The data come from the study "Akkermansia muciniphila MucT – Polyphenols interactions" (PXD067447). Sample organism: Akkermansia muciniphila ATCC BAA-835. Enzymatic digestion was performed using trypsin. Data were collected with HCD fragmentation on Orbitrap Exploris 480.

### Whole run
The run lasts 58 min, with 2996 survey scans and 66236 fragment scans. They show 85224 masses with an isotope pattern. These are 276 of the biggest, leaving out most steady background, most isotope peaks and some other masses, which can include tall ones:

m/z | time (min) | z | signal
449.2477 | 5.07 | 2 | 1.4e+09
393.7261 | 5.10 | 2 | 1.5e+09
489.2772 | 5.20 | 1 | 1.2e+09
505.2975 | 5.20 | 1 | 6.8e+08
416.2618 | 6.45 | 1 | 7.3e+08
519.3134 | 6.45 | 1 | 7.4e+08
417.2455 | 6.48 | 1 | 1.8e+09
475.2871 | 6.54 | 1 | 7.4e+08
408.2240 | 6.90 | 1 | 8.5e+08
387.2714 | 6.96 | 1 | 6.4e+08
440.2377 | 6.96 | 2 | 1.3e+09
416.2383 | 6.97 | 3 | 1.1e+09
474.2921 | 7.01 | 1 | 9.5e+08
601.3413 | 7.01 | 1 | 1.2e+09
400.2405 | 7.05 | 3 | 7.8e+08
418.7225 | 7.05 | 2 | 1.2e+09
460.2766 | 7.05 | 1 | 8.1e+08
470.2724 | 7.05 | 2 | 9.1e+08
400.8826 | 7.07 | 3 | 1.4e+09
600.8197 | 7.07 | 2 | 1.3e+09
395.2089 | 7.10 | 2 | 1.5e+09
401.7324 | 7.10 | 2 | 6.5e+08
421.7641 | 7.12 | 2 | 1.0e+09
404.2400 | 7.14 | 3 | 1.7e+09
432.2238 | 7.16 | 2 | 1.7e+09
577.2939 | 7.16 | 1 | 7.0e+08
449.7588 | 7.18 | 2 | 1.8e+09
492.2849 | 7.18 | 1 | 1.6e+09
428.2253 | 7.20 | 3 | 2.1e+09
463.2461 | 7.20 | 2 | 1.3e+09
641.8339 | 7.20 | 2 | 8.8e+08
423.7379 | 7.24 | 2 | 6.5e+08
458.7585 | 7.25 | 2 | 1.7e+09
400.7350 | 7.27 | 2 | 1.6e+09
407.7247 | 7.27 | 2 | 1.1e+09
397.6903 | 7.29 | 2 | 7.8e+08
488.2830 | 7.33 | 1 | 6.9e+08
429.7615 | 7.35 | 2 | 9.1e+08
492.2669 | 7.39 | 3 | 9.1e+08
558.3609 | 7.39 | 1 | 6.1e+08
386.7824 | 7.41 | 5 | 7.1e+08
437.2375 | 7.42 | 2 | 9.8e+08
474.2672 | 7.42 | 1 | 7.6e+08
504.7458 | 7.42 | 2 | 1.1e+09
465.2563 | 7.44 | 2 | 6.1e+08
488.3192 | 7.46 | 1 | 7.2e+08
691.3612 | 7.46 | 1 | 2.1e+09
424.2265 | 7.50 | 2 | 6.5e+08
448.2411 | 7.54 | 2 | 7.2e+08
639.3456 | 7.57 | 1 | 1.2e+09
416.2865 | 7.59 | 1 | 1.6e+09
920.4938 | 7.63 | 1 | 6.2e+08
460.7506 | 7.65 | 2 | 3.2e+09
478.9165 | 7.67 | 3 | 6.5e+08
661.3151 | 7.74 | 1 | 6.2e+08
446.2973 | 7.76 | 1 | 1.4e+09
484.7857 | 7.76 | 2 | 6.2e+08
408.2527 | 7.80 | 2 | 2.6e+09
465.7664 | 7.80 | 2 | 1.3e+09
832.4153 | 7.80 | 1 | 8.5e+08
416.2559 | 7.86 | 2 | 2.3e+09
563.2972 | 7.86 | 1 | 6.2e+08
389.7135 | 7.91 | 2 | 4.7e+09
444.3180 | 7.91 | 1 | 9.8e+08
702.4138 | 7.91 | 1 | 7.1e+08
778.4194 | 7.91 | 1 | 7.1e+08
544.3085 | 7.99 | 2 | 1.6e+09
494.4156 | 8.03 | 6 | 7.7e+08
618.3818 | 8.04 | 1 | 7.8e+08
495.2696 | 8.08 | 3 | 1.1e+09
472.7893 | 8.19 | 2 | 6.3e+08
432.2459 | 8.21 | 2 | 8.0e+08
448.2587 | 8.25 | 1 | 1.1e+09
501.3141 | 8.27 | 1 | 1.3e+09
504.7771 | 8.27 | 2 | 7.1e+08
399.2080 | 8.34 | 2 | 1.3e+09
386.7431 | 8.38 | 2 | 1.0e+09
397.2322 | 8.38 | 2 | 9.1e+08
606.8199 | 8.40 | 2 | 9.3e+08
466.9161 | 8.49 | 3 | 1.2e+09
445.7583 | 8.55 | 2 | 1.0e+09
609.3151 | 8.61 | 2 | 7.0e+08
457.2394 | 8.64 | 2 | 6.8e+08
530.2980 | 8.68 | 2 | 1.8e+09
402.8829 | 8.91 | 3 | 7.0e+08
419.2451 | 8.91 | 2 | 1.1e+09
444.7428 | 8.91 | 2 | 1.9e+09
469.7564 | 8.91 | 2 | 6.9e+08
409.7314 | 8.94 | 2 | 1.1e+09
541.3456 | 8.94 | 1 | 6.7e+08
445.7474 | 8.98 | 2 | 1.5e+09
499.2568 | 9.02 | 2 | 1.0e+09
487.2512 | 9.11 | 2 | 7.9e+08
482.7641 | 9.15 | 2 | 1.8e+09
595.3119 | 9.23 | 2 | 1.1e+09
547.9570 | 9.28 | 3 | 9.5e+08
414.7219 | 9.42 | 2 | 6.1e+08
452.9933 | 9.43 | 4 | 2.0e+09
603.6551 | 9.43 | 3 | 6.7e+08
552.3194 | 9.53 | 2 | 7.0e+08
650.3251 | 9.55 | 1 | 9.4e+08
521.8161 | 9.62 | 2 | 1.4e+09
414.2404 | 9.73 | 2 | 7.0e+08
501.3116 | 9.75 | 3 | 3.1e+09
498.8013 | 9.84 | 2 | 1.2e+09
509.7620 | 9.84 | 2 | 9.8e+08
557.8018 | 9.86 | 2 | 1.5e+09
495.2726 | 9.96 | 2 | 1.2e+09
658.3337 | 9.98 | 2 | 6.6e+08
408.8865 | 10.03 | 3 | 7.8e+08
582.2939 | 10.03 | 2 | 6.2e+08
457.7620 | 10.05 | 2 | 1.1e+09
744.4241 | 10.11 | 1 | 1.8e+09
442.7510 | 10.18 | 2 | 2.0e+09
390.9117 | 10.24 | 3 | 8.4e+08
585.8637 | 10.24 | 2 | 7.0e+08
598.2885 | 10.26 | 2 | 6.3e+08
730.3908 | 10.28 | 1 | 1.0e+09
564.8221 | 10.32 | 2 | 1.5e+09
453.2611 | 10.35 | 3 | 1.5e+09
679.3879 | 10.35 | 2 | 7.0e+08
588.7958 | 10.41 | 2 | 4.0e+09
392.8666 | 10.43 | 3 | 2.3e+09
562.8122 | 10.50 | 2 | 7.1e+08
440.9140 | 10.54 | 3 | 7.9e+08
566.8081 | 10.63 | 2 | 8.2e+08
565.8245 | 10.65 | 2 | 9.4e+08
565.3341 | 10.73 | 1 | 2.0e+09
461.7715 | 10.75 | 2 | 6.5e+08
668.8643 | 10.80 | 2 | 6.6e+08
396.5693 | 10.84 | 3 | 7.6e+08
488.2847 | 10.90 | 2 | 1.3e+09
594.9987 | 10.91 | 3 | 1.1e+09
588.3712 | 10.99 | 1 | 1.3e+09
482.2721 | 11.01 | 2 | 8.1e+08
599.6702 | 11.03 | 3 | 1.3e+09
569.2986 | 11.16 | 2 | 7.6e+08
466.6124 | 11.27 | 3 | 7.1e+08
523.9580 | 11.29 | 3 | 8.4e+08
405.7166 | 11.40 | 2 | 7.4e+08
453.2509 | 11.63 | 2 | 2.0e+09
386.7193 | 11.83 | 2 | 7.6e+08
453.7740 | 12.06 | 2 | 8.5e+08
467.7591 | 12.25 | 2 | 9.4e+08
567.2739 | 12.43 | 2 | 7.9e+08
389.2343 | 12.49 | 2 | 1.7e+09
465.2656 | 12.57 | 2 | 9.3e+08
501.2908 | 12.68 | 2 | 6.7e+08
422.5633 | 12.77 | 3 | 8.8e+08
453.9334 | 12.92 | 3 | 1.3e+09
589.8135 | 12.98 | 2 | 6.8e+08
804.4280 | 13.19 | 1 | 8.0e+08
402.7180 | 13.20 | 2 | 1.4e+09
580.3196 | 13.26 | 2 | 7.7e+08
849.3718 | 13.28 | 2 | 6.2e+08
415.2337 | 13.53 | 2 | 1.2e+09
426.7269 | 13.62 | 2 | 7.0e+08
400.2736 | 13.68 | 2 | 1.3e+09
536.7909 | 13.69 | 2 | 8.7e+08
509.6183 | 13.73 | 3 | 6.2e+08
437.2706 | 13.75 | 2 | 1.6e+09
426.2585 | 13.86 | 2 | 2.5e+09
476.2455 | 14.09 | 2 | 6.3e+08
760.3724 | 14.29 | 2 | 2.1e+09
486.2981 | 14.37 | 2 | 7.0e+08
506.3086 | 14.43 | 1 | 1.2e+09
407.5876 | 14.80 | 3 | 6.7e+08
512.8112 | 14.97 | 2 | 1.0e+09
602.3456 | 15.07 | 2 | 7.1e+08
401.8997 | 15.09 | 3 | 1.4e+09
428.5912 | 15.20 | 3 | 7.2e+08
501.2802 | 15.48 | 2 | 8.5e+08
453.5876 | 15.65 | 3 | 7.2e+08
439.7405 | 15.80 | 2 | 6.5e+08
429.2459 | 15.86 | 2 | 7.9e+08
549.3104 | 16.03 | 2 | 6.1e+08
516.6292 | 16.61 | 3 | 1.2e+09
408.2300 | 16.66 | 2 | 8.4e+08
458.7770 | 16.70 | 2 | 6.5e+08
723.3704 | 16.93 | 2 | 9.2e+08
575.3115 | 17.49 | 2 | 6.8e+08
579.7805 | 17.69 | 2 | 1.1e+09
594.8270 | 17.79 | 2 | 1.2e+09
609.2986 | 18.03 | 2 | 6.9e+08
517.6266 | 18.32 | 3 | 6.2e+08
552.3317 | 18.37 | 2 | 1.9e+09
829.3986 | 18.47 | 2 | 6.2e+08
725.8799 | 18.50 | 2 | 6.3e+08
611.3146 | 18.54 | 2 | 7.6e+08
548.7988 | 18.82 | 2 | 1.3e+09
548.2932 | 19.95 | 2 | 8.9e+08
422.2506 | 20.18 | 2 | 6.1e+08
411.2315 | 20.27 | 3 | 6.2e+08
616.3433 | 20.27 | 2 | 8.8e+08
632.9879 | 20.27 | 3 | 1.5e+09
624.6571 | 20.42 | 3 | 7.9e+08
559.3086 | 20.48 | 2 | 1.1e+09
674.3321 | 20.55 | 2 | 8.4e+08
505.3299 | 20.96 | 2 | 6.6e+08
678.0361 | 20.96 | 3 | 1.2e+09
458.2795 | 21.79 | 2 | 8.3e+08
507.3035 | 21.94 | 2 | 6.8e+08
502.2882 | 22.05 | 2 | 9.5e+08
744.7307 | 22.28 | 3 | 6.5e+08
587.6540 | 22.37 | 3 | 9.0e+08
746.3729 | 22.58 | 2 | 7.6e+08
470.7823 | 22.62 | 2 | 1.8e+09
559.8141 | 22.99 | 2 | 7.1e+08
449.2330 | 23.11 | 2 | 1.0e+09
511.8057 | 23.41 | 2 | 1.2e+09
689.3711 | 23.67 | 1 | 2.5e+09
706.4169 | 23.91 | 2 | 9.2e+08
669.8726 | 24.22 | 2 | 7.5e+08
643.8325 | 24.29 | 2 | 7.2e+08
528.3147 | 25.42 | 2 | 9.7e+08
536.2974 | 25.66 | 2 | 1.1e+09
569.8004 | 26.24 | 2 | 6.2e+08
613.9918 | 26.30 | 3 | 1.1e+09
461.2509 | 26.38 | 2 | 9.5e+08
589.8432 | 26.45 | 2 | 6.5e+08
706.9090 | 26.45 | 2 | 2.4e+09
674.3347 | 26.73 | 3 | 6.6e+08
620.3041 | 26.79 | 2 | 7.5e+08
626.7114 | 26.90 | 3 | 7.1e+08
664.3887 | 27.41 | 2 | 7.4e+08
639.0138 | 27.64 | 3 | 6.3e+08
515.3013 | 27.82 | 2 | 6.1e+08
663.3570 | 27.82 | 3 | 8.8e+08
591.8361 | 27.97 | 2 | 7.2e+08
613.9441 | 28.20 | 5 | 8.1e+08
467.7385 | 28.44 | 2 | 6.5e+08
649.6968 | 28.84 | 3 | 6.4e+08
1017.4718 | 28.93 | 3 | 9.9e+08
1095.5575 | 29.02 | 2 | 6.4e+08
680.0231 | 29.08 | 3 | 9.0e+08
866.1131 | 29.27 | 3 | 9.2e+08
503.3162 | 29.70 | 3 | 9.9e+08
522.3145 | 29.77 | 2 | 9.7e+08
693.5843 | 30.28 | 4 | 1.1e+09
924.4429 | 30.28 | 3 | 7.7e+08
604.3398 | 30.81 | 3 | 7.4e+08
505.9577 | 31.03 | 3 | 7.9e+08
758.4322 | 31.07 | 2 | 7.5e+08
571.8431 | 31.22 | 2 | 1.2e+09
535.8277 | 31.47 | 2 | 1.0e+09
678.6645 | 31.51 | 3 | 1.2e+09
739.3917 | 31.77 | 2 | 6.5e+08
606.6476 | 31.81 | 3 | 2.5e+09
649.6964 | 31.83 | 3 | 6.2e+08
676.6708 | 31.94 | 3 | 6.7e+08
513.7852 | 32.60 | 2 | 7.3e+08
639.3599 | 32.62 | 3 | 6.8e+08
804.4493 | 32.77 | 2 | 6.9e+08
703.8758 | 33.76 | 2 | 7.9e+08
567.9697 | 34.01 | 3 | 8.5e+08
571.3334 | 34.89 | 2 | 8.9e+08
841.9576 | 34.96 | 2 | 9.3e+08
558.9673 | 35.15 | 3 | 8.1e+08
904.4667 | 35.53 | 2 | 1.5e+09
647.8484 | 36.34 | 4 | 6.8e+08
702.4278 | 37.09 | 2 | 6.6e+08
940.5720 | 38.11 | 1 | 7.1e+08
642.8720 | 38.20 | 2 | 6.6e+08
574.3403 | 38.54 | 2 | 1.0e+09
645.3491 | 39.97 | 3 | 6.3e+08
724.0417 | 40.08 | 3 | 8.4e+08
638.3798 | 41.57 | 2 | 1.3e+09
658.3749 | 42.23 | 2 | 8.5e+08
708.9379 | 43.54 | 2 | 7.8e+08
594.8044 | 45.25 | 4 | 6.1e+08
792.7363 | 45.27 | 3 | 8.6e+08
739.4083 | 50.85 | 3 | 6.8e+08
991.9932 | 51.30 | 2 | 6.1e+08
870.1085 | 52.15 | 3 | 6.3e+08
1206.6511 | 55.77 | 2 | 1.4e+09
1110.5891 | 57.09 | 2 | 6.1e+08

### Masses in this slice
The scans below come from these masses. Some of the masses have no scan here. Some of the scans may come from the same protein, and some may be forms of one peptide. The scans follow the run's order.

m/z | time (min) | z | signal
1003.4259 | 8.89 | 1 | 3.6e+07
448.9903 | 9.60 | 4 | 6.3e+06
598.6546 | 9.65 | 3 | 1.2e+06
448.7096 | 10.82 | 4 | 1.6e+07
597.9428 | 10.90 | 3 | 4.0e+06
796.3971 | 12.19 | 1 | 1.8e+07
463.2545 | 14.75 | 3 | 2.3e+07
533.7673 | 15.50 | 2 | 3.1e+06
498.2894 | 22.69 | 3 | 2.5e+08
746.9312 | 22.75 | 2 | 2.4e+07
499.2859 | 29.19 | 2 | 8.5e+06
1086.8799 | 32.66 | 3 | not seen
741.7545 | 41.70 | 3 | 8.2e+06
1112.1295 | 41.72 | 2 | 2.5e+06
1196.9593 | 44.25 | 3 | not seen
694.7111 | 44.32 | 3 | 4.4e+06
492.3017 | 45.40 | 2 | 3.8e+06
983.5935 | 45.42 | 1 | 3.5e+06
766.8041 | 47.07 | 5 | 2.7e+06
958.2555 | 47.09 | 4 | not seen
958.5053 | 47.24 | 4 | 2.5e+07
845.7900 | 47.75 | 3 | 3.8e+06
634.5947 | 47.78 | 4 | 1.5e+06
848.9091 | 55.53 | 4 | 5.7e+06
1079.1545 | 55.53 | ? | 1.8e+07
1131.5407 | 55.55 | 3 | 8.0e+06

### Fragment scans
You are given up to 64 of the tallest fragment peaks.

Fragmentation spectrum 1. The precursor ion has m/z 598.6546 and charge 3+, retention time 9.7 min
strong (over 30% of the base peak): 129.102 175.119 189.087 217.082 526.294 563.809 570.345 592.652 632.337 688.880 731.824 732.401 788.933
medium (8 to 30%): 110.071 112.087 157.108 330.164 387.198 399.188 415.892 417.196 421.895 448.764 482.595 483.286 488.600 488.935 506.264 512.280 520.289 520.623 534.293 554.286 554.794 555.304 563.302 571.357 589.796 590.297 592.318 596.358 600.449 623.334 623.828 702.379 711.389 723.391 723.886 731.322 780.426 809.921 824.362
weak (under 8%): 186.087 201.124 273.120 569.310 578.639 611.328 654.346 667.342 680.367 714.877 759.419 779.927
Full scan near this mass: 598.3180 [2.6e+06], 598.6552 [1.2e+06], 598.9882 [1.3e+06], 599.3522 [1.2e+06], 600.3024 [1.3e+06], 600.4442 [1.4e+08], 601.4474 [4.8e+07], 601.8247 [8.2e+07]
Possible sequences:
  SEISIHTESGRPPARR with an M+1 precursor (99%)
Source protein: Aerotolerance regulator N-terminal domain-containing protein (Amuc_1165, B2URA5)
Peaks accounted for:
- 175.12: y1
- 596.36: y5
- 448.76: y8(2+)
- 563.81: y10(2+)
- 632.34: y11(2+)
- 688.88: y12(2+)
- 732.40: y13(2+)
- 488.60: y13(3+)
- 788.93: y14(2+)
- 526.29: y14(3+)
- 569.31: y15(3+)
- 217.08: b2
- 330.16: b3
- 417.20: b4
- 667.34: b6
- 809.92: b15(2+)
- 157.11: y1-18
- 623.33: y11-18(2+)
- 623.83: y11-17(2+)
- 680.37: y12-17(2+)
- 723.39: y13-18(2+)
- 723.89: y13-17(2+)
- 779.93: y14-18(2+)
- 780.43: y14-17(2+)
- 399.19: b4-18
- 590.30: b11-18(2+)
- 189.09: a2
- 592.32: precursor-18(3+)
- 201.12: internal IS
- 110.07: immonium H
- 112.09: immonium R-17
- 488.94: y13(3+) iso1
- 592.65: precursor-18(3+) iso1

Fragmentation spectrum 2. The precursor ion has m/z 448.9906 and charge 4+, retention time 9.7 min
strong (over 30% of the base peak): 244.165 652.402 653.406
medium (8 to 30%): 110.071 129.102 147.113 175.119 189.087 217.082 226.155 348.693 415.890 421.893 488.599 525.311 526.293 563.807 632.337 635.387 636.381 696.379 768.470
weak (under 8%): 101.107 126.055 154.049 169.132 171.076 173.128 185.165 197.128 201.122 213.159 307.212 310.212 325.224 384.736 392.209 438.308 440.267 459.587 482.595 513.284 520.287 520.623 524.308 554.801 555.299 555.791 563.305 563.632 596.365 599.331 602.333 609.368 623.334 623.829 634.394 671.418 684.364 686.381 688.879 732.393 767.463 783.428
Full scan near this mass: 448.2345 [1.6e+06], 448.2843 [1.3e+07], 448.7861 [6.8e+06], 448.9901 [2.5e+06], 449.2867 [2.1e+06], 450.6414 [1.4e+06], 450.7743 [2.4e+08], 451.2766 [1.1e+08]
Possible sequences:
  SEISIHTESGRPPARR (99%)
Source protein: Aerotolerance regulator N-terminal domain-containing protein (Amuc_1165, B2URA5)
Peaks accounted for:
- 175.12: y1
- 596.37: y5
- 513.28: y9(2+)
- 563.81: y10(2+)
- 632.34: y11(2+)
- 421.89: y11(3+)
- 688.88: y12(2+)
- 459.59: y12(3+)
- 732.39: y13(2+)
- 488.60: y13(3+)
- 526.29: y14(3+)
- 217.08: b2
- 554.80: y10-18(2+)
- 555.30: y10-17(2+)
- 623.33: y11-18(2+)
- 623.83: y11-17(2+)
- 189.09: a2
- 110.07: immonium H
Further peaks fit a co-eluting peptide: KPVIVDPK, charge 2, m/z 448.28; its peaks: y1 147.11, b2 226.16, y2 244.17, b3 325.22, b4 438.31, b6 652.40, y7 767.46

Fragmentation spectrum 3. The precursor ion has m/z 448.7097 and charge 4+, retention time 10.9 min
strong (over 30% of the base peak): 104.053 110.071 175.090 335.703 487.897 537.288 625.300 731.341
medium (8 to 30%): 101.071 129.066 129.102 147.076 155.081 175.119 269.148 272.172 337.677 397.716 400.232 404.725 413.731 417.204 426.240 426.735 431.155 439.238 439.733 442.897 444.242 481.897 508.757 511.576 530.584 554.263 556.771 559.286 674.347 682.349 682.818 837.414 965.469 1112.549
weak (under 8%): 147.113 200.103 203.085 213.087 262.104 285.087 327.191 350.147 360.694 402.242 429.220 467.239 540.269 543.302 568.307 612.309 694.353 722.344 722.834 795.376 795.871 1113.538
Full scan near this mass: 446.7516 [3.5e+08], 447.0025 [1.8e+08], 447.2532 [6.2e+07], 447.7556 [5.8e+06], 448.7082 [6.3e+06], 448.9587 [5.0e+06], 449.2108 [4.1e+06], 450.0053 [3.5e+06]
Possible sequences:
  MAGAPDHFQYHHQPR (99%)
Source protein: Abhydrolase family protein (Amuc_1391, B2UKU2)
Peaks accounted for:
- 175.12: y1
- 272.17: y2
- 400.23: y3
- 537.29: y4
- 269.15: y4(2+)
- 674.35: y5
- 337.68: y5(2+)
- 837.41: y6
- 965.47: y7
- 1112.55: y8
- 556.77: y8(2+)
- 625.30: y9(2+)
- 417.20: y9(3+)
- 682.82: y10(2+)
- 731.34: y11(2+)
- 487.90: y11(3+)
- 511.58: y12(3+)
- 795.38: y13(2+)
- 530.58: y13(3+)
- 554.26: y14(3+)
- 203.09: b2
- 722.34: y11-18(2+)
- 722.83: y11-17(2+)
- 175.09: a2
- 129.07: internal AG
- 200.10: internal AGA
- 213.09: internal PD
- 350.15: internal PDH
- 101.07: immonium Q
- 104.05: immonium M
- 110.07: immonium H
- 795.87: y13(2+) iso1

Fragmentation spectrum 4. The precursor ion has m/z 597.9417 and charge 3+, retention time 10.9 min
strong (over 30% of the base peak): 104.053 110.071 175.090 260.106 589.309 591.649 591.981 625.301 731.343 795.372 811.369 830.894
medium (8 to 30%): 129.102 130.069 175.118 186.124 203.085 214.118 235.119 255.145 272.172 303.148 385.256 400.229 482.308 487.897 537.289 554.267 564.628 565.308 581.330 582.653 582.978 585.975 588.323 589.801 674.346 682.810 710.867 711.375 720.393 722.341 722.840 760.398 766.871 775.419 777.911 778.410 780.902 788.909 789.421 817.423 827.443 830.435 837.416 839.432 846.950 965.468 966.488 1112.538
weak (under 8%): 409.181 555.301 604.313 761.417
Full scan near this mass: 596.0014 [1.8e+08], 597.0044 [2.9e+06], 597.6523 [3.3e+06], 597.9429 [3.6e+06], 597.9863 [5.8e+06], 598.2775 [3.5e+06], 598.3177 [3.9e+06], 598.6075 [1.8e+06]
The same neutral mass as scan 3, in a different charge state and at about the same time. Recurring here: that scan's y5, y6, y7, y8, y9(2+), y10(2+), y11(2+) and y13(2+).
Possible sequences:
  MAGAPDHFQYHHQPR (99%)
Source protein: Abhydrolase family protein (Amuc_1391, B2UKU2)
Peaks accounted for:
- 175.12: y1
- 272.17: y2
- 400.23: y3
- 537.29: y4
- 674.35: y5
- 837.42: y6
- 965.47: y7
- 1112.54: y8
- 625.30: y9(2+)
- 682.81: y10(2+)
- 731.34: y11(2+)
- 795.37: y13(2+)
- 830.89: y14(2+)
- 203.09: b2
- 260.11: b3
- 255.15: y2-17
- 722.34: y11-18(2+)
- 175.09: a2
- 104.05: immonium M
- 110.07: immonium H
- 722.84: y11-18(2+) iso1

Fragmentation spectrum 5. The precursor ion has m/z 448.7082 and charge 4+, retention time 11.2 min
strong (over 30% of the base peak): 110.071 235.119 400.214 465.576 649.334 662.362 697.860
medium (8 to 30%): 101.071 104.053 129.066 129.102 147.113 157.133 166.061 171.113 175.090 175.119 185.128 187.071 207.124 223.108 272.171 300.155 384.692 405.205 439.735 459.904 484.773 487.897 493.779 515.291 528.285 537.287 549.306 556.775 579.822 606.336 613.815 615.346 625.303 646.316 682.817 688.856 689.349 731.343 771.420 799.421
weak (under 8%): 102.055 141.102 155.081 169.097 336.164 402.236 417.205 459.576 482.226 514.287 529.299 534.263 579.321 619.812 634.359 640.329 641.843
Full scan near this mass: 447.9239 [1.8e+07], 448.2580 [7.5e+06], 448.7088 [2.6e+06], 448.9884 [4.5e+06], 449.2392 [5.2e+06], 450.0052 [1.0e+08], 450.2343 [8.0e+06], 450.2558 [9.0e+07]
Same neutral mass as scan 4, in a different charge state and at about the same time. Shared peaks include that scan's y1, y2, y4, y9(2+), y10(2+) and y11(2+).
Possible sequences:
  MAGAPDHFQYHHQPR (99%)
Source protein: Abhydrolase family protein (Amuc_1391, B2UKU2)
Peaks accounted for:
- 175.12: y1
- 272.17: y2
- 537.29: y4
- 556.78: y8(2+)
- 625.30: y9(2+)
- 417.21: y9(3+)
- 682.82: y10(2+)
- 731.34: y11(2+)
- 487.90: y11(3+)
- 175.09: a2
- 101.07: immonium Q
- 104.05: immonium M
- 110.07: immonium H

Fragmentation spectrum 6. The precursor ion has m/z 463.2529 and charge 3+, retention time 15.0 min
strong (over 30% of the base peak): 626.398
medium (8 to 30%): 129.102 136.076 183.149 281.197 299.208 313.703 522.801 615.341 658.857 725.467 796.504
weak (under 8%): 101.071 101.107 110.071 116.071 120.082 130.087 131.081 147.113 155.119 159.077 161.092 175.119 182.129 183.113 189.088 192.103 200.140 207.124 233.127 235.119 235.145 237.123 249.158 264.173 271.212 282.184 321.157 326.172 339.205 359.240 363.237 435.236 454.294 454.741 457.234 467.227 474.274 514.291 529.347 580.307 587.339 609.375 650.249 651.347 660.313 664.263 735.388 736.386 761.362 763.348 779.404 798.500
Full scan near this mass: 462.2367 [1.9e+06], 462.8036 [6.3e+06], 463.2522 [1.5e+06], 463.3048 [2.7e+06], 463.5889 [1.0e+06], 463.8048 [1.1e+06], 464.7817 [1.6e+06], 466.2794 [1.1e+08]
Possible sequences:
  ASGQPLYRGPSVR (90%)
Source protein: Aerotolerance regulator N-terminal domain-containing protein (Amuc_1165, B2URA5)
Peaks accounted for:
- 175.12: y1
- 474.27: y8(2+)
- 522.80: y9(2+)
- 615.34: y11(2+)
- 658.86: y12(2+)
- 159.08: b2
- 514.29: y9-17(2+)
- 457.23: b9-17(2+)
- 131.08: a2
- 339.21: internal QPL
- 101.07: immonium Q
- 136.08: immonium Y
Further peaks fit a co-eluting peptide: KAVPGIAIR, charge 2, m/z 462.80; its peaks: b2 200.14, b3 299.21, y3 359.24, y5 529.35, y6 626.40, y7 725.47, y8 796.50

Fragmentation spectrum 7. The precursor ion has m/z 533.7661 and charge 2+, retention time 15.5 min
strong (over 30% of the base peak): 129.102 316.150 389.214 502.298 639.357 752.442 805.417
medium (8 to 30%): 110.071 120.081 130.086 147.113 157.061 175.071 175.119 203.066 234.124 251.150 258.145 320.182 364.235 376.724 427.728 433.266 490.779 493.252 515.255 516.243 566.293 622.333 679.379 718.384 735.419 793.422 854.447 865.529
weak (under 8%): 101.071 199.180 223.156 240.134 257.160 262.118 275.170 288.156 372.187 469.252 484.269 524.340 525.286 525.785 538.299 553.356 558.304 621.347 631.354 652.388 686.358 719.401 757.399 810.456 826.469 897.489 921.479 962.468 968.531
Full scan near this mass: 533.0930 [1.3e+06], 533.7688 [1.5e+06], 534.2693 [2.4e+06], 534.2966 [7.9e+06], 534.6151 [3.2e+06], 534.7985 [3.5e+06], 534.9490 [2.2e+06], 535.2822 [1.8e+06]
Possible sequences:
  NFSSSNLAAR (90%)
Source protein: Glycosyl transferase group 1 (Amuc_2083, B2UPC1)
Peaks accounted for:
- 175.12: y1
- 631.35: y6
- 718.38: y7
- 805.42: y8
- 262.12: b2
- 234.12: a2
- 120.08: immonium F
Further peaks fit a co-eluting peptide: SDLIHINQK, charge 2, m/z 534.30; its peaks: y1 147.11, b2 203.07, y2 275.17, b3 316.15, y3 389.21, y4 502.30, b5 566.29, y5 639.36, b6 679.38, y6 752.44, b7 793.42, y7 865.53, b8 921.48

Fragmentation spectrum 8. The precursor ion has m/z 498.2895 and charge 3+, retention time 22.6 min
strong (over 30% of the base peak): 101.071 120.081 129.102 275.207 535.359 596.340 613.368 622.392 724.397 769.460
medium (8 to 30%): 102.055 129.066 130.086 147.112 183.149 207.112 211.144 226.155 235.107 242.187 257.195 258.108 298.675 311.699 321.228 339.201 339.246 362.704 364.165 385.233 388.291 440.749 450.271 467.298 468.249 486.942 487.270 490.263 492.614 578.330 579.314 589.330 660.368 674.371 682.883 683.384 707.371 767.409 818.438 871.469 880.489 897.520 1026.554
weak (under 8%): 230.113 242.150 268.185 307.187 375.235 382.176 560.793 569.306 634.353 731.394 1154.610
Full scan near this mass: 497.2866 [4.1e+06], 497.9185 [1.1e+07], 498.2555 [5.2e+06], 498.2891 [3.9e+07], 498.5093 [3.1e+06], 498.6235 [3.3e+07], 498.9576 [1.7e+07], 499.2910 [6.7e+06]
Possible sequences:
  KPLQEQFSFIKK (99%)
Source protein: Uncharacterized protein (Amuc_0229, B2UMC3)
Peaks accounted for:
- 147.11: y1
- 275.21: y2
- 388.29: y3
- 535.36: y4
- 268.19: y4(2+)
- 622.39: y5
- 311.70: y5(2+)
- 769.46: y6
- 385.23: y6(2+)
- 897.52: y7
- 1026.55: y8
- 1154.61: y9
- 634.35: y10(2+)
- 682.88: y11(2+)
- 226.16: b2
- 467.30: b4
- 596.34: b5
- 298.68: b5(2+)
- 724.40: b6
- 362.70: b6(2+)
- 871.47: b7
- 129.10: y1-18
- 130.09: y1-17
- 257.20: y2-18
- 880.49: y7-17
- 440.75: y7-17(2+)
- 569.31: y9-17(2+)
- 674.37: y11-17(2+)
- 321.23: b3-18
- 450.27: b4-17
- 578.33: b5-18
- 579.31: b5-17
- 707.37: b6-17
- 492.61: precursor-17(3+)
- 183.15: internal PL-28
- 207.11: internal FS-28
- 211.14: internal PL
- 230.11: internal QE-28
- 235.11: internal FS
- 242.15: internal LQ
- 242.19: internal IK
- 258.11: internal QE
- 339.20: internal PLQ
- 364.17: internal FSF-18
- 382.18: internal FSF
- 101.07: immonium Q
- 102.06: immonium E
- 120.08: immonium F
- 683.38: y11(2+) iso1
Further peaks fit a co-eluting peptide: GASSAASAASAAVDTVR, charge 3, m/z 497.92; its peaks: b2 129.07, y3 375.24, y4 490.26, y5 589.33, y6 660.37, y8 818.44

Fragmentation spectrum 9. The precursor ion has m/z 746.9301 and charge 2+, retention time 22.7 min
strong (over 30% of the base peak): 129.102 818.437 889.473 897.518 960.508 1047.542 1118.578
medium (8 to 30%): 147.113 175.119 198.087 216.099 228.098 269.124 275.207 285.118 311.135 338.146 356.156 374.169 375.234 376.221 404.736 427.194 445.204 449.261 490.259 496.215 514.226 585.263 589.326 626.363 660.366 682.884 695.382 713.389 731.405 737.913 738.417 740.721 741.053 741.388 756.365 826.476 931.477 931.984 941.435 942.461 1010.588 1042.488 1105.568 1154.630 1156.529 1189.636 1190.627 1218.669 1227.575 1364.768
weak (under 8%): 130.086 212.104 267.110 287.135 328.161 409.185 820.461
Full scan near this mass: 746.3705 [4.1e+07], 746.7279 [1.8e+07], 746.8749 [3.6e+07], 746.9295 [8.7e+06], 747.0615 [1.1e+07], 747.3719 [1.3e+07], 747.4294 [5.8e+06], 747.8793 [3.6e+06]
The same neutral mass as scan 8, at another charge and at about the same time. Recurring here: scan 8's y1, y2, y7, y9 and y11(2+).
Possible sequences:
  KPLQEQFSFIKK (90%)
Source protein: Uncharacterized protein (Amuc_0229, B2UMC3)
Peaks accounted for:
- 147.11: y1
- 275.21: y2
- 897.52: y7
- 449.26: y7(2+)
- 1154.63: y9
- 1364.77: y11
- 682.88: y11(2+)
- 1105.57: b9
- 1218.67: b10
- 129.10: y1-18
- 130.09: y1-17
- 737.91: precursor-18(2+)
- 738.42: precursor-17(2+)
Further peaks fit a co-eluting peptide: GASSAASAASAAVDTVR, charge 2, m/z 746.37; its peaks: y1 175.12, b3 216.10, b5 374.17, y3 375.23, b6 445.20, y6 660.37, y7 731.41, y8 818.44, y9 889.47, y10 960.51, y11 1047.54, y12 1118.58

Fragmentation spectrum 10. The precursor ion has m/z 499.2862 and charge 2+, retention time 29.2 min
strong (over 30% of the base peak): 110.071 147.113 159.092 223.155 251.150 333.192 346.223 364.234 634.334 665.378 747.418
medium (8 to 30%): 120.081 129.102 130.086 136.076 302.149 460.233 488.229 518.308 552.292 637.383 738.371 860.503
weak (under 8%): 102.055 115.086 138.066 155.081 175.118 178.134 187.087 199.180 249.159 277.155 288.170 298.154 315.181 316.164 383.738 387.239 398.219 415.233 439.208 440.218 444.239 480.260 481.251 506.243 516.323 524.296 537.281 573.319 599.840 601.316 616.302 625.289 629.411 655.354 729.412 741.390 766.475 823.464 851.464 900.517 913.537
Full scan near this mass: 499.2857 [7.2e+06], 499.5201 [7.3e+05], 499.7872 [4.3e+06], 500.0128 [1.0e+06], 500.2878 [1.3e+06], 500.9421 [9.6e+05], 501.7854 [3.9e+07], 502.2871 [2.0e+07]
Possible sequences:
  HLIPGFWK (99%)
Source protein: Abhydrolase family protein (Amuc_1391, B2UKU2)
Peaks accounted for:
- 147.11: y1
- 333.19: y2
- 480.26: y3
- 537.28: y4
- 634.33: y5
- 747.42: y6
- 860.50: y7
- 251.15: b2
- 364.23: b3
- 518.31: b5
- 665.38: b6
- 129.10: y1-18
- 130.09: y1-17
- 315.18: y2-18
- 316.16: y2-17
- 346.22: b3-18
- 223.16: a2
- 637.38: a6
- 155.08: internal PG
- 302.15: internal PGF
- 415.23: internal IPGF
- 488.23: internal PGFW
- 110.07: immonium H
- 120.08: immonium F
- 159.09: immonium W
Further peaks fit a co-eluting peptide: LYYMPQGEVFHLNKVR, charge 4, m/z 499.26; its peaks: y1 175.12, b2 277.16, b3 440.22, y4 516.32, y5 629.41, y7 913.54

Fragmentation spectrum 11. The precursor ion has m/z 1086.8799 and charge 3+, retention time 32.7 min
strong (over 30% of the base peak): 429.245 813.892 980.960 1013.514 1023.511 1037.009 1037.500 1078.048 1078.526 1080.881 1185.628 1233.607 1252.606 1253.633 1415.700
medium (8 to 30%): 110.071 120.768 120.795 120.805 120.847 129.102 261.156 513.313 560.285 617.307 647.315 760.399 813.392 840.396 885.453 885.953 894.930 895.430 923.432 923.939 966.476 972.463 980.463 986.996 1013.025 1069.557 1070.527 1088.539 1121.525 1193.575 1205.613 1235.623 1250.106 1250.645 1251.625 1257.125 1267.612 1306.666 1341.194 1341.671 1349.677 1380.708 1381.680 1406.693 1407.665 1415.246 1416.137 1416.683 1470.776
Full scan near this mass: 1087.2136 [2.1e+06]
Possible sequences:
  RFMQSVQENLPGTHYGN[Deamidated]LPGGTLLSMPAGGK (60%)
  RFMQSVQENLPGTHYGNLPGGTLLSMPAGGK with an M+1 precursor (25%)
  something unlisted (15%)
The extra dalton could be deamidation or an isotope peak.
Source protein: Aerotolerance regulator N-terminal domain-containing protein (Amuc_1165, B2URA5)
Peaks accounted for (first sequence):
- 261.16: y3
- 429.25: y5
- 560.29: y6
- 647.32: y7
- 760.40: y8
- 1185.63: y13
- 1470.78: y16
- 885.95: y18(2+)
- 1013.51: y21(2+)
- 1233.61: b10
- 617.31: b10(2+)
- 813.39: b14(2+)
- 894.93: b15(2+)
- 923.43: b16(2+)
- 980.96: b17(2+)
- 1037.50: b18(2+)
- 1193.58: b22(2+)
- 1250.11: b23(2+)
- 1306.67: b24(2+)
- 1415.70: b26(2+)
- 129.10: y1-18
- 1341.67: b25-17(2+)
- 1406.69: b26-18(2+)
- 1205.61: a10
- 1080.88: precursor-18(3+)
- 110.07: immonium H
- 813.89: b14(2+) iso1
- 895.43: b15(2+) iso1
- 923.94: b16(2+) iso1

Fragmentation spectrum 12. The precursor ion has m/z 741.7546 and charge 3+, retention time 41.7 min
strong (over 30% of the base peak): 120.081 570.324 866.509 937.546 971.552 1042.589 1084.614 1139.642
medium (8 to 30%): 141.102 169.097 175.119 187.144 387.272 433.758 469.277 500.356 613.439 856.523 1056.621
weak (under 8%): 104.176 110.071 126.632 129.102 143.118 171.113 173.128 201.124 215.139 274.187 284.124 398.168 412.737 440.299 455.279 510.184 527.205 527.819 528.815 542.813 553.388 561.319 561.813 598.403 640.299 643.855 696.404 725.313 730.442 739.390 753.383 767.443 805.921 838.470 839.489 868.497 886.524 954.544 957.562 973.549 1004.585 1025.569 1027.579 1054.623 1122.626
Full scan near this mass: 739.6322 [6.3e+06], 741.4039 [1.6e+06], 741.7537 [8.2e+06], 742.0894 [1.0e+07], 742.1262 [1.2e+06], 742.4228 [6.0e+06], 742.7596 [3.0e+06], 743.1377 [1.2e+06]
Possible sequences:
  AVLRLPTDAFPADNELLLVR (99%)
Source protein: Aerotolerance regulator N-terminal domain-containing protein (Amuc_1165, B2URA5)
Peaks accounted for:
- 175.12: y1
- 274.19: y2
- 387.27: y3
- 500.36: y4
- 613.44: y5
- 856.52: y7
- 971.55: y8
- 1042.59: y9
- 1139.64: y10
- 570.32: y10(2+)
- 643.86: y11(2+)
- 171.11: b2
- 440.30: b4
- 866.51: b8
- 433.76: b8(2+)
- 937.55: b9
- 469.28: b9(2+)
- 1084.61: b10
- 542.81: b10(2+)
- 1025.57: y9-17
- 561.32: y10-18(2+)
- 561.81: y10-17(2+)
- 143.12: a2
- 1056.62: a10
- 141.10: internal PA-28
- 169.10: internal PA
- 284.12: internal PAD
- 398.17: internal PADN
- 120.08: immonium F

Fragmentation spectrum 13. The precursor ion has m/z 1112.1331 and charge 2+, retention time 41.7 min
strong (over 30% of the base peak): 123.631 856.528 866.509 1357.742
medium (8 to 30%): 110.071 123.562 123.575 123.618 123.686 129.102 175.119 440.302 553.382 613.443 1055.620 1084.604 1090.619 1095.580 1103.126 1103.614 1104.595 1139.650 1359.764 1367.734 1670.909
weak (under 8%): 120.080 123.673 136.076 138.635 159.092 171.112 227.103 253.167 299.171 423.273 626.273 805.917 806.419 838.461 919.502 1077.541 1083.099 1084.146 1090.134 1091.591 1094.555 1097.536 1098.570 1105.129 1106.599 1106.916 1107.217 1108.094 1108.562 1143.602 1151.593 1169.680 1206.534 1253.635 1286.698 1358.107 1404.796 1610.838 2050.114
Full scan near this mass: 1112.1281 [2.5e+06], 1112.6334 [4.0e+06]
The same neutral mass as scan 12, at another charge and at about the same time. Recurring here: scan 12's b2, b4, b8, b10, y1, y5, y7 and y10.
Possible sequences:
  AVLRLPTDAFPADNELLLVR (90%)
Source protein: Aerotolerance regulator N-terminal domain-containing protein (Amuc_1165, B2URA5)
Peaks accounted for:
- 175.12: y1
- 613.44: y5
- 856.53: y7
- 1139.65: y10
- 1286.70: y11
- 1357.74: y12
- 171.11: b2
- 440.30: b4
- 553.38: b5
- 866.51: b8
- 1084.60: b10
- 1367.73: b13
- 1610.84: b15
- 805.92: b15(2+)
- 423.27: b4-17
- 1103.13: precursor-18(2+)
- 1103.61: precursor-17(2+)
- 120.08: immonium F
- 806.42: b15(2+) iso1

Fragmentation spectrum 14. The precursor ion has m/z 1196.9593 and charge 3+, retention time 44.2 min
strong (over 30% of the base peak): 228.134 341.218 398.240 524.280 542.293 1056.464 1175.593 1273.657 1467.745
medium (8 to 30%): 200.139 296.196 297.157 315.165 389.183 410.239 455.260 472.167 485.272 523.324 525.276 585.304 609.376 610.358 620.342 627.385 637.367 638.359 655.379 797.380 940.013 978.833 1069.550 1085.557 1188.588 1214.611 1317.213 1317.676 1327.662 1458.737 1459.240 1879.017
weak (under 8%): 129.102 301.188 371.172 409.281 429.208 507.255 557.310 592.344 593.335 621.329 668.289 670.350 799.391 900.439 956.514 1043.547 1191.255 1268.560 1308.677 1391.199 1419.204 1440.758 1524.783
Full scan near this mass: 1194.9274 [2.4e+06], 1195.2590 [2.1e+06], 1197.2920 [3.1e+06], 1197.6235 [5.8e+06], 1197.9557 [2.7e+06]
Possible sequences:
  NIINSLPGFSPVPDGSDPDLLLLEGKTENASPPGK (99%)
Source protein: Aerotolerance regulator N-terminal domain-containing protein (Amuc_1165, B2URA5)
Peaks accounted for:
- 301.19: y3
- 398.24: y4
- 485.27: y5
- 670.35: y7
- 799.39: y8
- 900.44: y9
- 1085.56: y11
- 1214.61: y12
- 1440.76: y14
- 1879.02: y18
- 940.01: y18(2+)
- 1069.55: y21(2+)
- 1175.59: y23(2+)
- 1273.66: y25(2+)
- 1419.20: y28(2+)
- 1467.75: y29(2+)
- 228.13: b2
- 341.22: b3
- 455.26: b4
- 542.29: b5
- 655.38: b6
- 956.51: b9
- 1043.55: b10
- 129.10: y1-18
- 1458.74: y29-18(2+)
- 1459.24: y29-17(2+)
- 524.28: b5-18
- 637.37: b6-18
- 638.36: b6-17
- 200.14: a2
- 627.39: a6
- 297.16: internal INS-18
- 315.17: internal INS
- 389.18: internal PGFS
- 472.17: internal PDGSD
- 585.30: internal PGFSPV

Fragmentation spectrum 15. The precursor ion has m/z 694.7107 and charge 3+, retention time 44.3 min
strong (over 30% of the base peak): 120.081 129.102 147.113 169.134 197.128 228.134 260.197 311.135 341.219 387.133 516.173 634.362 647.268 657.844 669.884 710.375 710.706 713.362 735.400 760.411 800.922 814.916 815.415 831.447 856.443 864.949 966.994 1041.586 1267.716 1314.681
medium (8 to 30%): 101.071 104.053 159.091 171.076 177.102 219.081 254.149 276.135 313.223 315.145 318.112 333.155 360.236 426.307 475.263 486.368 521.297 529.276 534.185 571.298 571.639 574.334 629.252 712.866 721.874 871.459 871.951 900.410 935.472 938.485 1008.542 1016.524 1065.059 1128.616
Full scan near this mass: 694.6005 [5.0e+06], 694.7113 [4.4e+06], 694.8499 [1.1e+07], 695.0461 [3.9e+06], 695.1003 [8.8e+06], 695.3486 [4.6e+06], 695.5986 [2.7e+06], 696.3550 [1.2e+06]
Possible sequences:
  AGVLLWQGESPLAWVDGKR (99%)
Source protein: Aerotolerance regulator N-terminal domain-containing protein (Amuc_1165, B2URA5)
Peaks accounted for:
- 360.24: y3
- 475.26: y4
- 574.33: y5
- 760.41: y6
- 831.45: y7
- 1041.59: y9
- 521.30: y9(2+)
- 1128.62: y10
- 1314.68: y12
- 657.84: y12(2+)
- 721.87: y13(2+)
- 814.92: y14(2+)
- 871.46: y15(2+)
- 228.13: b3
- 341.22: b4
- 712.87: y13-18(2+)
- 713.36: y13-17(2+)
- 101.07: a2
- 313.22: a4
- 159.09: immonium W
- 815.42: y14(2+) iso1
Further peaks fit a co-eluting peptide: ESGMELPVGFQMMAPHFREDLLLK, charge 4, m/z 694.60; its peaks: y1 147.11, y2 260.20, y4 486.37, b5 534.19, b6 647.27, b9 900.41, y10 1267.72

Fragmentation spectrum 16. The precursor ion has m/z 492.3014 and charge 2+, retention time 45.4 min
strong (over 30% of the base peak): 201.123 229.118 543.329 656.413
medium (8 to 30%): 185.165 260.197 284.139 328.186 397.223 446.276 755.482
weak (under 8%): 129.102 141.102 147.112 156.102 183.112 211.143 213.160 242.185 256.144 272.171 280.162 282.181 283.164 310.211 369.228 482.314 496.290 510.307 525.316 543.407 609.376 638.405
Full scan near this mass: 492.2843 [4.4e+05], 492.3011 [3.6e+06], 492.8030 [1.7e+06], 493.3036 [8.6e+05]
Possible sequences:
  DLVIPWLK (95%)
Source protein: Abhydrolase family protein (Amuc_1391, B2UKU2)
Peaks accounted for:
- 147.11: y1
- 260.20: y2
- 446.28: y3
- 543.33: y4
- 272.17: y4(2+)
- 656.41: y5
- 755.48: y6
- 229.12: b2
- 328.19: b3
- 129.10: y1-18
- 242.19: y2-18
- 525.32: y4-18
- 201.12: a2
- 185.17: internal LV-28
- 211.14: internal IP
- 213.16: internal LV
- 256.14: internal PW-28
- 284.14: internal PW
- 310.21: internal VIP
- 397.22: internal IPW
- 496.29: internal VIPW
- 510.31: internal IPWL

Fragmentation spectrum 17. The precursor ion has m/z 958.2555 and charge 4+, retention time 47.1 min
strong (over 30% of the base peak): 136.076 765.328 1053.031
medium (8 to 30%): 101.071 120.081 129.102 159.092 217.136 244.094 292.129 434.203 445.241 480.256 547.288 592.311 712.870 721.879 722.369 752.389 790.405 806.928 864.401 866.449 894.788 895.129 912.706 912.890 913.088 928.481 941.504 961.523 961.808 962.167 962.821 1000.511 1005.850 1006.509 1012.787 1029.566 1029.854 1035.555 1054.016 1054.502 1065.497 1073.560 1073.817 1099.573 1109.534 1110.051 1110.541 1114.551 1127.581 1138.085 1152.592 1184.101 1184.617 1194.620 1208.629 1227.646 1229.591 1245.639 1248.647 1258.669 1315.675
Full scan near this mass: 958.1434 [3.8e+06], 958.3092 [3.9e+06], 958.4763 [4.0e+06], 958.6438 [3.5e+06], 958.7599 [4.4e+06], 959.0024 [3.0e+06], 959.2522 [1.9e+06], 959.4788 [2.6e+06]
Possible sequences:
  KHQDMLITFLNTLGIPHDGNGIVNELPETLDKEK (90%)
Source protein: Uncharacterized protein (Amuc_0229, B2UMC3)
Peaks accounted for:
- 480.26: y8(2+)
- 1315.68: y11
- 1053.03: y19(2+)
- 1138.09: y21(2+)
- 1194.62: y22(2+)
- 866.45: b7
- 1227.65: b10
- 721.88: b12(2+)
- 806.93: b14(2+)
- 1208.63: b22(2+)
- 129.10: y1-18
- 941.50: y8-18
- 1184.62: y10-17
- 592.31: y10-18(2+)
- 712.87: b12-18(2+)
- 101.07: immonium Q
- 120.08: immonium F

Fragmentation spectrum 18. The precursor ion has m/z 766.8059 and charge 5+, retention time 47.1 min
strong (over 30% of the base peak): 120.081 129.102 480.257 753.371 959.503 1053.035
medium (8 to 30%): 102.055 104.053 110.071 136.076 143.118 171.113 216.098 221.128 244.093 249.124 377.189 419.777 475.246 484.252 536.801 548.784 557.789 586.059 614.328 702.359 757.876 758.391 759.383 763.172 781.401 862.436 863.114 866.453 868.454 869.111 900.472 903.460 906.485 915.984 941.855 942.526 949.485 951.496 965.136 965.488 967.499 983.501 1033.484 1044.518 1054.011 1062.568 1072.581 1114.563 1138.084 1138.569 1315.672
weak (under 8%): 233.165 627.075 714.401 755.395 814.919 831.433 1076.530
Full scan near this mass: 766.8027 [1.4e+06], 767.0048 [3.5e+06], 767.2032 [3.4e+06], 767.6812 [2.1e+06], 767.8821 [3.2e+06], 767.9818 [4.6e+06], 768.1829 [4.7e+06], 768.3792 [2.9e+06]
Same neutral mass as scan 17, in a different charge state and at about the same time. Shared peaks include that scan's b7, y8(2+), y11, y19(2+) and y21(2+).
Possible sequences:
  KHQDMLITFLNTLGIPHDGNGIVNELPETLDKEK (90%)
Source protein: Uncharacterized protein (Amuc_0229, B2UMC3)
Peaks accounted for:
- 862.44: y7
- 959.50: y8
- 480.26: y8(2+)
- 1072.58: y9
- 536.80: y9(2+)
- 1315.67: y11
- 1053.04: y19(2+)
- 702.36: y19(3+)
- 1138.08: y21(2+)
- 868.45: y24(3+)
- 753.37: b6
- 377.19: b6(2+)
- 866.45: b7
- 967.50: b8
- 484.25: b8(2+)
- 1114.56: b9
- 557.79: b9(2+)
- 614.33: b10(2+)
- 129.10: y1-18
- 1044.52: y19-17(2+)
- 949.49: b8-18
- 475.25: b8-18(2+)
- 548.78: b9-18(2+)
- 143.12: internal LG-28
- 171.11: internal LG
- 216.10: internal NT
- 221.13: internal TF-28
- 244.09: internal QD
- 249.12: internal TF
- 102.06: immonium E
- 104.05: immonium M
- 110.07: immonium H
- 120.08: immonium F

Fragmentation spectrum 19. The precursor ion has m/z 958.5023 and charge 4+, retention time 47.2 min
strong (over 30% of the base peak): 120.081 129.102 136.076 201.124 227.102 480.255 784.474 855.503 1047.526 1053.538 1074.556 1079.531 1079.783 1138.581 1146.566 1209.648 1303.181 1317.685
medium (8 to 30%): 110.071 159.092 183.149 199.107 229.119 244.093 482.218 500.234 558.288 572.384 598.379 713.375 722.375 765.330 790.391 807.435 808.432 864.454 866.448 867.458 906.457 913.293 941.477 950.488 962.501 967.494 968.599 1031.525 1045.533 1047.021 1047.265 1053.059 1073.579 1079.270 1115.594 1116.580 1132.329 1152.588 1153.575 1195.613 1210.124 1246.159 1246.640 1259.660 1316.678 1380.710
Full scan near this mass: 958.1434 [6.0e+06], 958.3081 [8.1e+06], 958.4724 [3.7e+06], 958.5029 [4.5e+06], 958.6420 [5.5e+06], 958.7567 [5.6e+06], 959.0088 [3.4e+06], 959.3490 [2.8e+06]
Possible sequences: unknown

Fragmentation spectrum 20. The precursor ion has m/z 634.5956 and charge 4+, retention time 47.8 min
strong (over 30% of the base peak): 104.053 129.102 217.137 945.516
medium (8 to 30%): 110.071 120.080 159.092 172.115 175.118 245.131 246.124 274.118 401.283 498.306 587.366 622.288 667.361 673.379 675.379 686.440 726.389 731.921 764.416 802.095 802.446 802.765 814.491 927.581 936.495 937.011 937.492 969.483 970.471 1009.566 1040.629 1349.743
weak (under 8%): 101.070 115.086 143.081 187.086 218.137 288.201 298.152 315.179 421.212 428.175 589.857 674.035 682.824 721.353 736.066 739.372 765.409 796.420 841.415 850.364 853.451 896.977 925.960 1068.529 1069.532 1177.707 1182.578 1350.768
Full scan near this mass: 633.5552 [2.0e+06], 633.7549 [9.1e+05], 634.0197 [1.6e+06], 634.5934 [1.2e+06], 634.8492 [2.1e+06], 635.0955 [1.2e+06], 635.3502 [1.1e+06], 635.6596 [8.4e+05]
Possible sequences:
  MLSWKPSNEIGDHLLQVWLLR (99%)
Source protein: Uncharacterized protein (Amuc_0229, B2UMC3)
Peaks accounted for:
- 175.12: y1
- 288.20: y2
- 401.28: y3
- 587.37: y4
- 686.44: y5
- 814.49: y6
- 927.58: y7
- 1177.71: y9
- 1349.74: y11
- 675.38: y11(2+)
- 731.92: y12(2+)
- 896.98: y15(2+)
- 945.52: y16(2+)
- 1009.57: y17(2+)
- 673.38: y17(3+)
- 764.42: y19(3+)
- 802.10: y20(3+)
- 245.13: b2
- 936.50: y16-18(2+)
- 937.01: y16-17(2+)
- 217.14: a2
- 246.12: internal SW-28
- 274.12: internal SW
- 315.18: internal WK
- 428.18: internal PSNE
- 101.07: immonium Q
- 104.05: immonium M
- 110.07: immonium H
- 159.09: immonium W
- 218.14: a2 iso1

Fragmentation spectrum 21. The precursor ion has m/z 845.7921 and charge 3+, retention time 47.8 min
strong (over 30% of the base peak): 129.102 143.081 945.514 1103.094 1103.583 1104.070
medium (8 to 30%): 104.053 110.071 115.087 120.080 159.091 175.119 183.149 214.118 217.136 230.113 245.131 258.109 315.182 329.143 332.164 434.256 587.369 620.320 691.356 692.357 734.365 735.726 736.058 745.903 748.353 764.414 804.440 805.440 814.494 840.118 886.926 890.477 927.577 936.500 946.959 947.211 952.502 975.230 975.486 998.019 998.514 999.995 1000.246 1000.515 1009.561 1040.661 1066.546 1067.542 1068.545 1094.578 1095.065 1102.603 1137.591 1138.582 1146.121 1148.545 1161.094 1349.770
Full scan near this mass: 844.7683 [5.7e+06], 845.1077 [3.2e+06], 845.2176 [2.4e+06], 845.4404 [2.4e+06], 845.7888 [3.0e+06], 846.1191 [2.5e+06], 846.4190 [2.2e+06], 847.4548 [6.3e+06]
Same neutral mass as scan 20, at another charge and at about the same time. Shared peaks include that scan's y1, y4, y6, y7, y11, y16(2+), y17(2+) and y19(3+).
Possible sequences:
  MLSWKPSNEIGDHLLQVWLLR (99%)
Source protein: Uncharacterized protein (Amuc_0229, B2UMC3)
Peaks accounted for:
- 175.12: y1
- 587.37: y4
- 814.49: y6
- 927.58: y7
- 1040.66: y8
- 1349.77: y11
- 945.51: y16(2+)
- 1009.56: y17(2+)
- 1102.60: y18(2+)
- 1146.12: y19(2+)
- 764.41: y19(3+)
- 245.13: b2
- 332.16: b3
- 748.35: b13(2+)
- 217.14: a2
- 840.12: precursor-17(3+)
- 104.05: immonium M
- 110.07: immonium H
- 159.09: immonium W

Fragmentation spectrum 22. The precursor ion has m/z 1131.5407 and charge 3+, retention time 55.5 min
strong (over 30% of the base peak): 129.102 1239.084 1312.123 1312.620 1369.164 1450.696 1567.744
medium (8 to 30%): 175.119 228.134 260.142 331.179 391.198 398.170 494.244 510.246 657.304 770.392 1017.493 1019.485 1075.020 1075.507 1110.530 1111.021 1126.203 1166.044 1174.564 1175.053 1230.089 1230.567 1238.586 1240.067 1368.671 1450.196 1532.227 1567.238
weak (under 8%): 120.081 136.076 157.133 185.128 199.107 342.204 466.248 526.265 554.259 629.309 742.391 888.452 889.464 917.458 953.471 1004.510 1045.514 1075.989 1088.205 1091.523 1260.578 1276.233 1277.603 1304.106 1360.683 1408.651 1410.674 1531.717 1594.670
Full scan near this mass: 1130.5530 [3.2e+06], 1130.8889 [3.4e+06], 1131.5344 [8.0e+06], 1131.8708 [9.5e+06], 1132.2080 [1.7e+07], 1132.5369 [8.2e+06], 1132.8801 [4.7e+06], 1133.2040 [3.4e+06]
Possible sequences:
  MKAYYIFQQADEETISNILDWMRNQER (98%)
Source protein: Uncharacterized protein (Amuc_0229, B2UMC3)
Peaks accounted for:
- 175.12: y1
- 1019.49: y7
- 510.25: y7(2+)
- 1360.68: y10
- 888.45: y14(2+)
- 1017.49: y16(2+)
- 1075.02: y17(2+)
- 1110.53: y18(2+)
- 1174.56: y19(2+)
- 1238.59: y20(2+)
- 1312.12: y21(2+)
- 1368.67: y22(2+)
- 1450.20: y23(2+)
- 1531.72: y24(2+)
- 1567.24: y25(2+)
- 260.14: b2
- 331.18: b3
- 494.24: b4
- 657.30: b5
- 770.39: b6
- 917.46: b7
- 1045.51: b8
- 1230.57: y9-17
- 1166.04: y19-17(2+)
- 1230.09: y20-17(2+)
- 466.25: a4
- 629.31: a5
- 889.46: a7
- 342.20: internal ILD
- 398.17: internal AYY
- 526.27: internal KAYY
- 120.08: immonium F
- 136.08: immonium Y
- 1239.08: y20(2+) iso1
- 1312.62: y21(2+) iso1
- 1369.16: y22(2+) iso1

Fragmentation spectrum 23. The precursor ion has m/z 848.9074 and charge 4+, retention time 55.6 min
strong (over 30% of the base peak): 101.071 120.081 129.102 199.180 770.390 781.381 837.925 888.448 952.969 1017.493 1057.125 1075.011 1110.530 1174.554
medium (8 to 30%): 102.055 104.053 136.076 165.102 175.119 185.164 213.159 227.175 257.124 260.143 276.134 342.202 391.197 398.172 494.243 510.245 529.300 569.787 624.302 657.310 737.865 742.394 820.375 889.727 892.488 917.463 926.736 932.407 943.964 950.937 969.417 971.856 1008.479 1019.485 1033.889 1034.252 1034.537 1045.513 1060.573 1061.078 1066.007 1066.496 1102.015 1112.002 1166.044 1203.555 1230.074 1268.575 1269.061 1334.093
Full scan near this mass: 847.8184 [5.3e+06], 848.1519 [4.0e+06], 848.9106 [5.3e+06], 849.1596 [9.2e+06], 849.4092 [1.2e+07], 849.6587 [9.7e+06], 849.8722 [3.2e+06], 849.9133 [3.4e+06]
The same neutral mass as scan 22, in a different charge state and at about the same time. The peaks in common include scan 22's y1, y7, y7(2+), y14(2+), y16(2+), y17(2+), y18(2+) and y19(2+).
Possible sequences:
  MKAYYIFQQADEETISNILDWMRNQER (99%)
Source protein: Uncharacterized protein (Amuc_0229, B2UMC3)
Peaks accounted for:
- 175.12: y1
- 1019.49: y7
- 510.25: y7(2+)
- 624.30: y9(2+)
- 737.87: y11(2+)
- 781.38: y12(2+)
- 837.93: y13(2+)
- 888.45: y14(2+)
- 952.97: y15(2+)
- 1017.49: y16(2+)
- 1075.01: y17(2+)
- 1110.53: y18(2+)
- 1174.55: y19(2+)
- 260.14: b2
- 494.24: b4
- 657.31: b5
- 770.39: b6
- 917.46: b7
- 1045.51: b8
- 943.96: y15-18(2+)
- 1008.48: y16-18(2+)
- 1066.01: y17-18(2+)
- 1066.50: y17-17(2+)
- 1102.02: y18-17(2+)
- 1166.04: y19-17(2+)
- 1230.07: y20-17(2+)
- 950.94: b16-18(2+)
- 742.39: a6
- 199.18: internal IL-28
- 227.18: internal IL
- 257.12: internal QQ
- 276.13: internal FQ
- 342.20: internal ILD
- 398.17: internal AYY
- 101.07: immonium Q
- 102.06: immonium E
- 104.05: immonium M
- 120.08: immonium F
- 136.08: immonium Y

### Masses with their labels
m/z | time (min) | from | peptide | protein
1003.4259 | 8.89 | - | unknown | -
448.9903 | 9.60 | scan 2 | SEISIHTESGRPPARR | Aerotolerance regulator N-terminal domain-containing protein (B2URA5)
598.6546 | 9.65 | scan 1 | SEISIHTESGRPPARR with an M+1 precursor | Aerotolerance regulator N-terminal domain-containing protein (B2URA5)
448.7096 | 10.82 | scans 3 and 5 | MAGAPDHFQYHHQPR | Abhydrolase family protein (B2UKU2)
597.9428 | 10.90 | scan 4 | MAGAPDHFQYHHQPR | Abhydrolase family protein (B2UKU2)
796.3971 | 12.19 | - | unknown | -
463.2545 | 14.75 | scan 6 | ASGQPLYRGPSVR | Aerotolerance regulator N-terminal domain-containing protein (B2URA5)
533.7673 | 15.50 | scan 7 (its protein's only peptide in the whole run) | NFSSSNLAAR | Glycosyl transferase group 1 (B2UPC1) (rests on one peptide)
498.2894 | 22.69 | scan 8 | KPLQEQFSFIKK | Uncharacterized protein (B2UMC3)
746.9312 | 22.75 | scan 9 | KPLQEQFSFIKK | Uncharacterized protein (B2UMC3)
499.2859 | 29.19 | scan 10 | HLIPGFWK | Abhydrolase family protein (B2UKU2)
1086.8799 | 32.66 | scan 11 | RFMQSVQENLPGTHYGN[Deamidated]LPGGTLLSMPAGGK (uncertain) | Aerotolerance regulator N-terminal domain-containing protein (B2URA5)
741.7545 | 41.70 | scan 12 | AVLRLPTDAFPADNELLLVR | Aerotolerance regulator N-terminal domain-containing protein (B2URA5)
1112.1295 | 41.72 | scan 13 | AVLRLPTDAFPADNELLLVR | Aerotolerance regulator N-terminal domain-containing protein (B2URA5)
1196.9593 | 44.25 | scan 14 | NIINSLPGFSPVPDGSDPDLLLLEGKTENASPPGK | Aerotolerance regulator N-terminal domain-containing protein (B2URA5)
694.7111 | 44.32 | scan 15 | AGVLLWQGESPLAWVDGKR | Aerotolerance regulator N-terminal domain-containing protein (B2URA5)
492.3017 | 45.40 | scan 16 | DLVIPWLK | Abhydrolase family protein (B2UKU2)
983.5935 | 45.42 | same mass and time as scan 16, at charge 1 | DLVIPWLK | Abhydrolase family protein (B2UKU2)
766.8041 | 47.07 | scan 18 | KHQDMLITFLNTLGIPHDGNGIVNELPETLDKEK | Uncharacterized protein (B2UMC3)
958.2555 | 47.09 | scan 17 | KHQDMLITFLNTLGIPHDGNGIVNELPETLDKEK | Uncharacterized protein (B2UMC3)
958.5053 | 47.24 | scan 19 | unknown | -
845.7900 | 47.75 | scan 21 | MLSWKPSNEIGDHLLQVWLLR | Uncharacterized protein (B2UMC3)
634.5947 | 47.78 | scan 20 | MLSWKPSNEIGDHLLQVWLLR | Uncharacterized protein (B2UMC3)
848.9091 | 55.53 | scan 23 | MKAYYIFQQADEETISNILDWMRNQER | Uncharacterized protein (B2UMC3)
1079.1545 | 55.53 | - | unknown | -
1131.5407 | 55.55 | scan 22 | MKAYYIFQQADEETISNILDWMRNQER | Uncharacterized protein (B2UMC3)

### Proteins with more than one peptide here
- Scans 1, 2, 6, 11, 12, 13, 14 and 15: 6 peptides of Aerotolerance regulator N-terminal domain-containing protein (Amuc_1165, B2URA5). These scans cover residues 135-147, 238-253, 276-295, 317-351, 397-415 and 439-469 of its 575 residues.
- Scans 3, 4, 5, 10 and 16: 3 peptides of Abhydrolase family protein (Amuc_1391, B2UKU2). These scans cover residues 315-322, 358-372 and 410-417 of its 427 residues.
- Scans 8, 9, 17, 18, 20, 21, 22 and 23: 4 peptides of Uncharacterized protein (Amuc_0229, B2UMC3). These scans cover residues 1-27 and 51-117 of its 165 residues.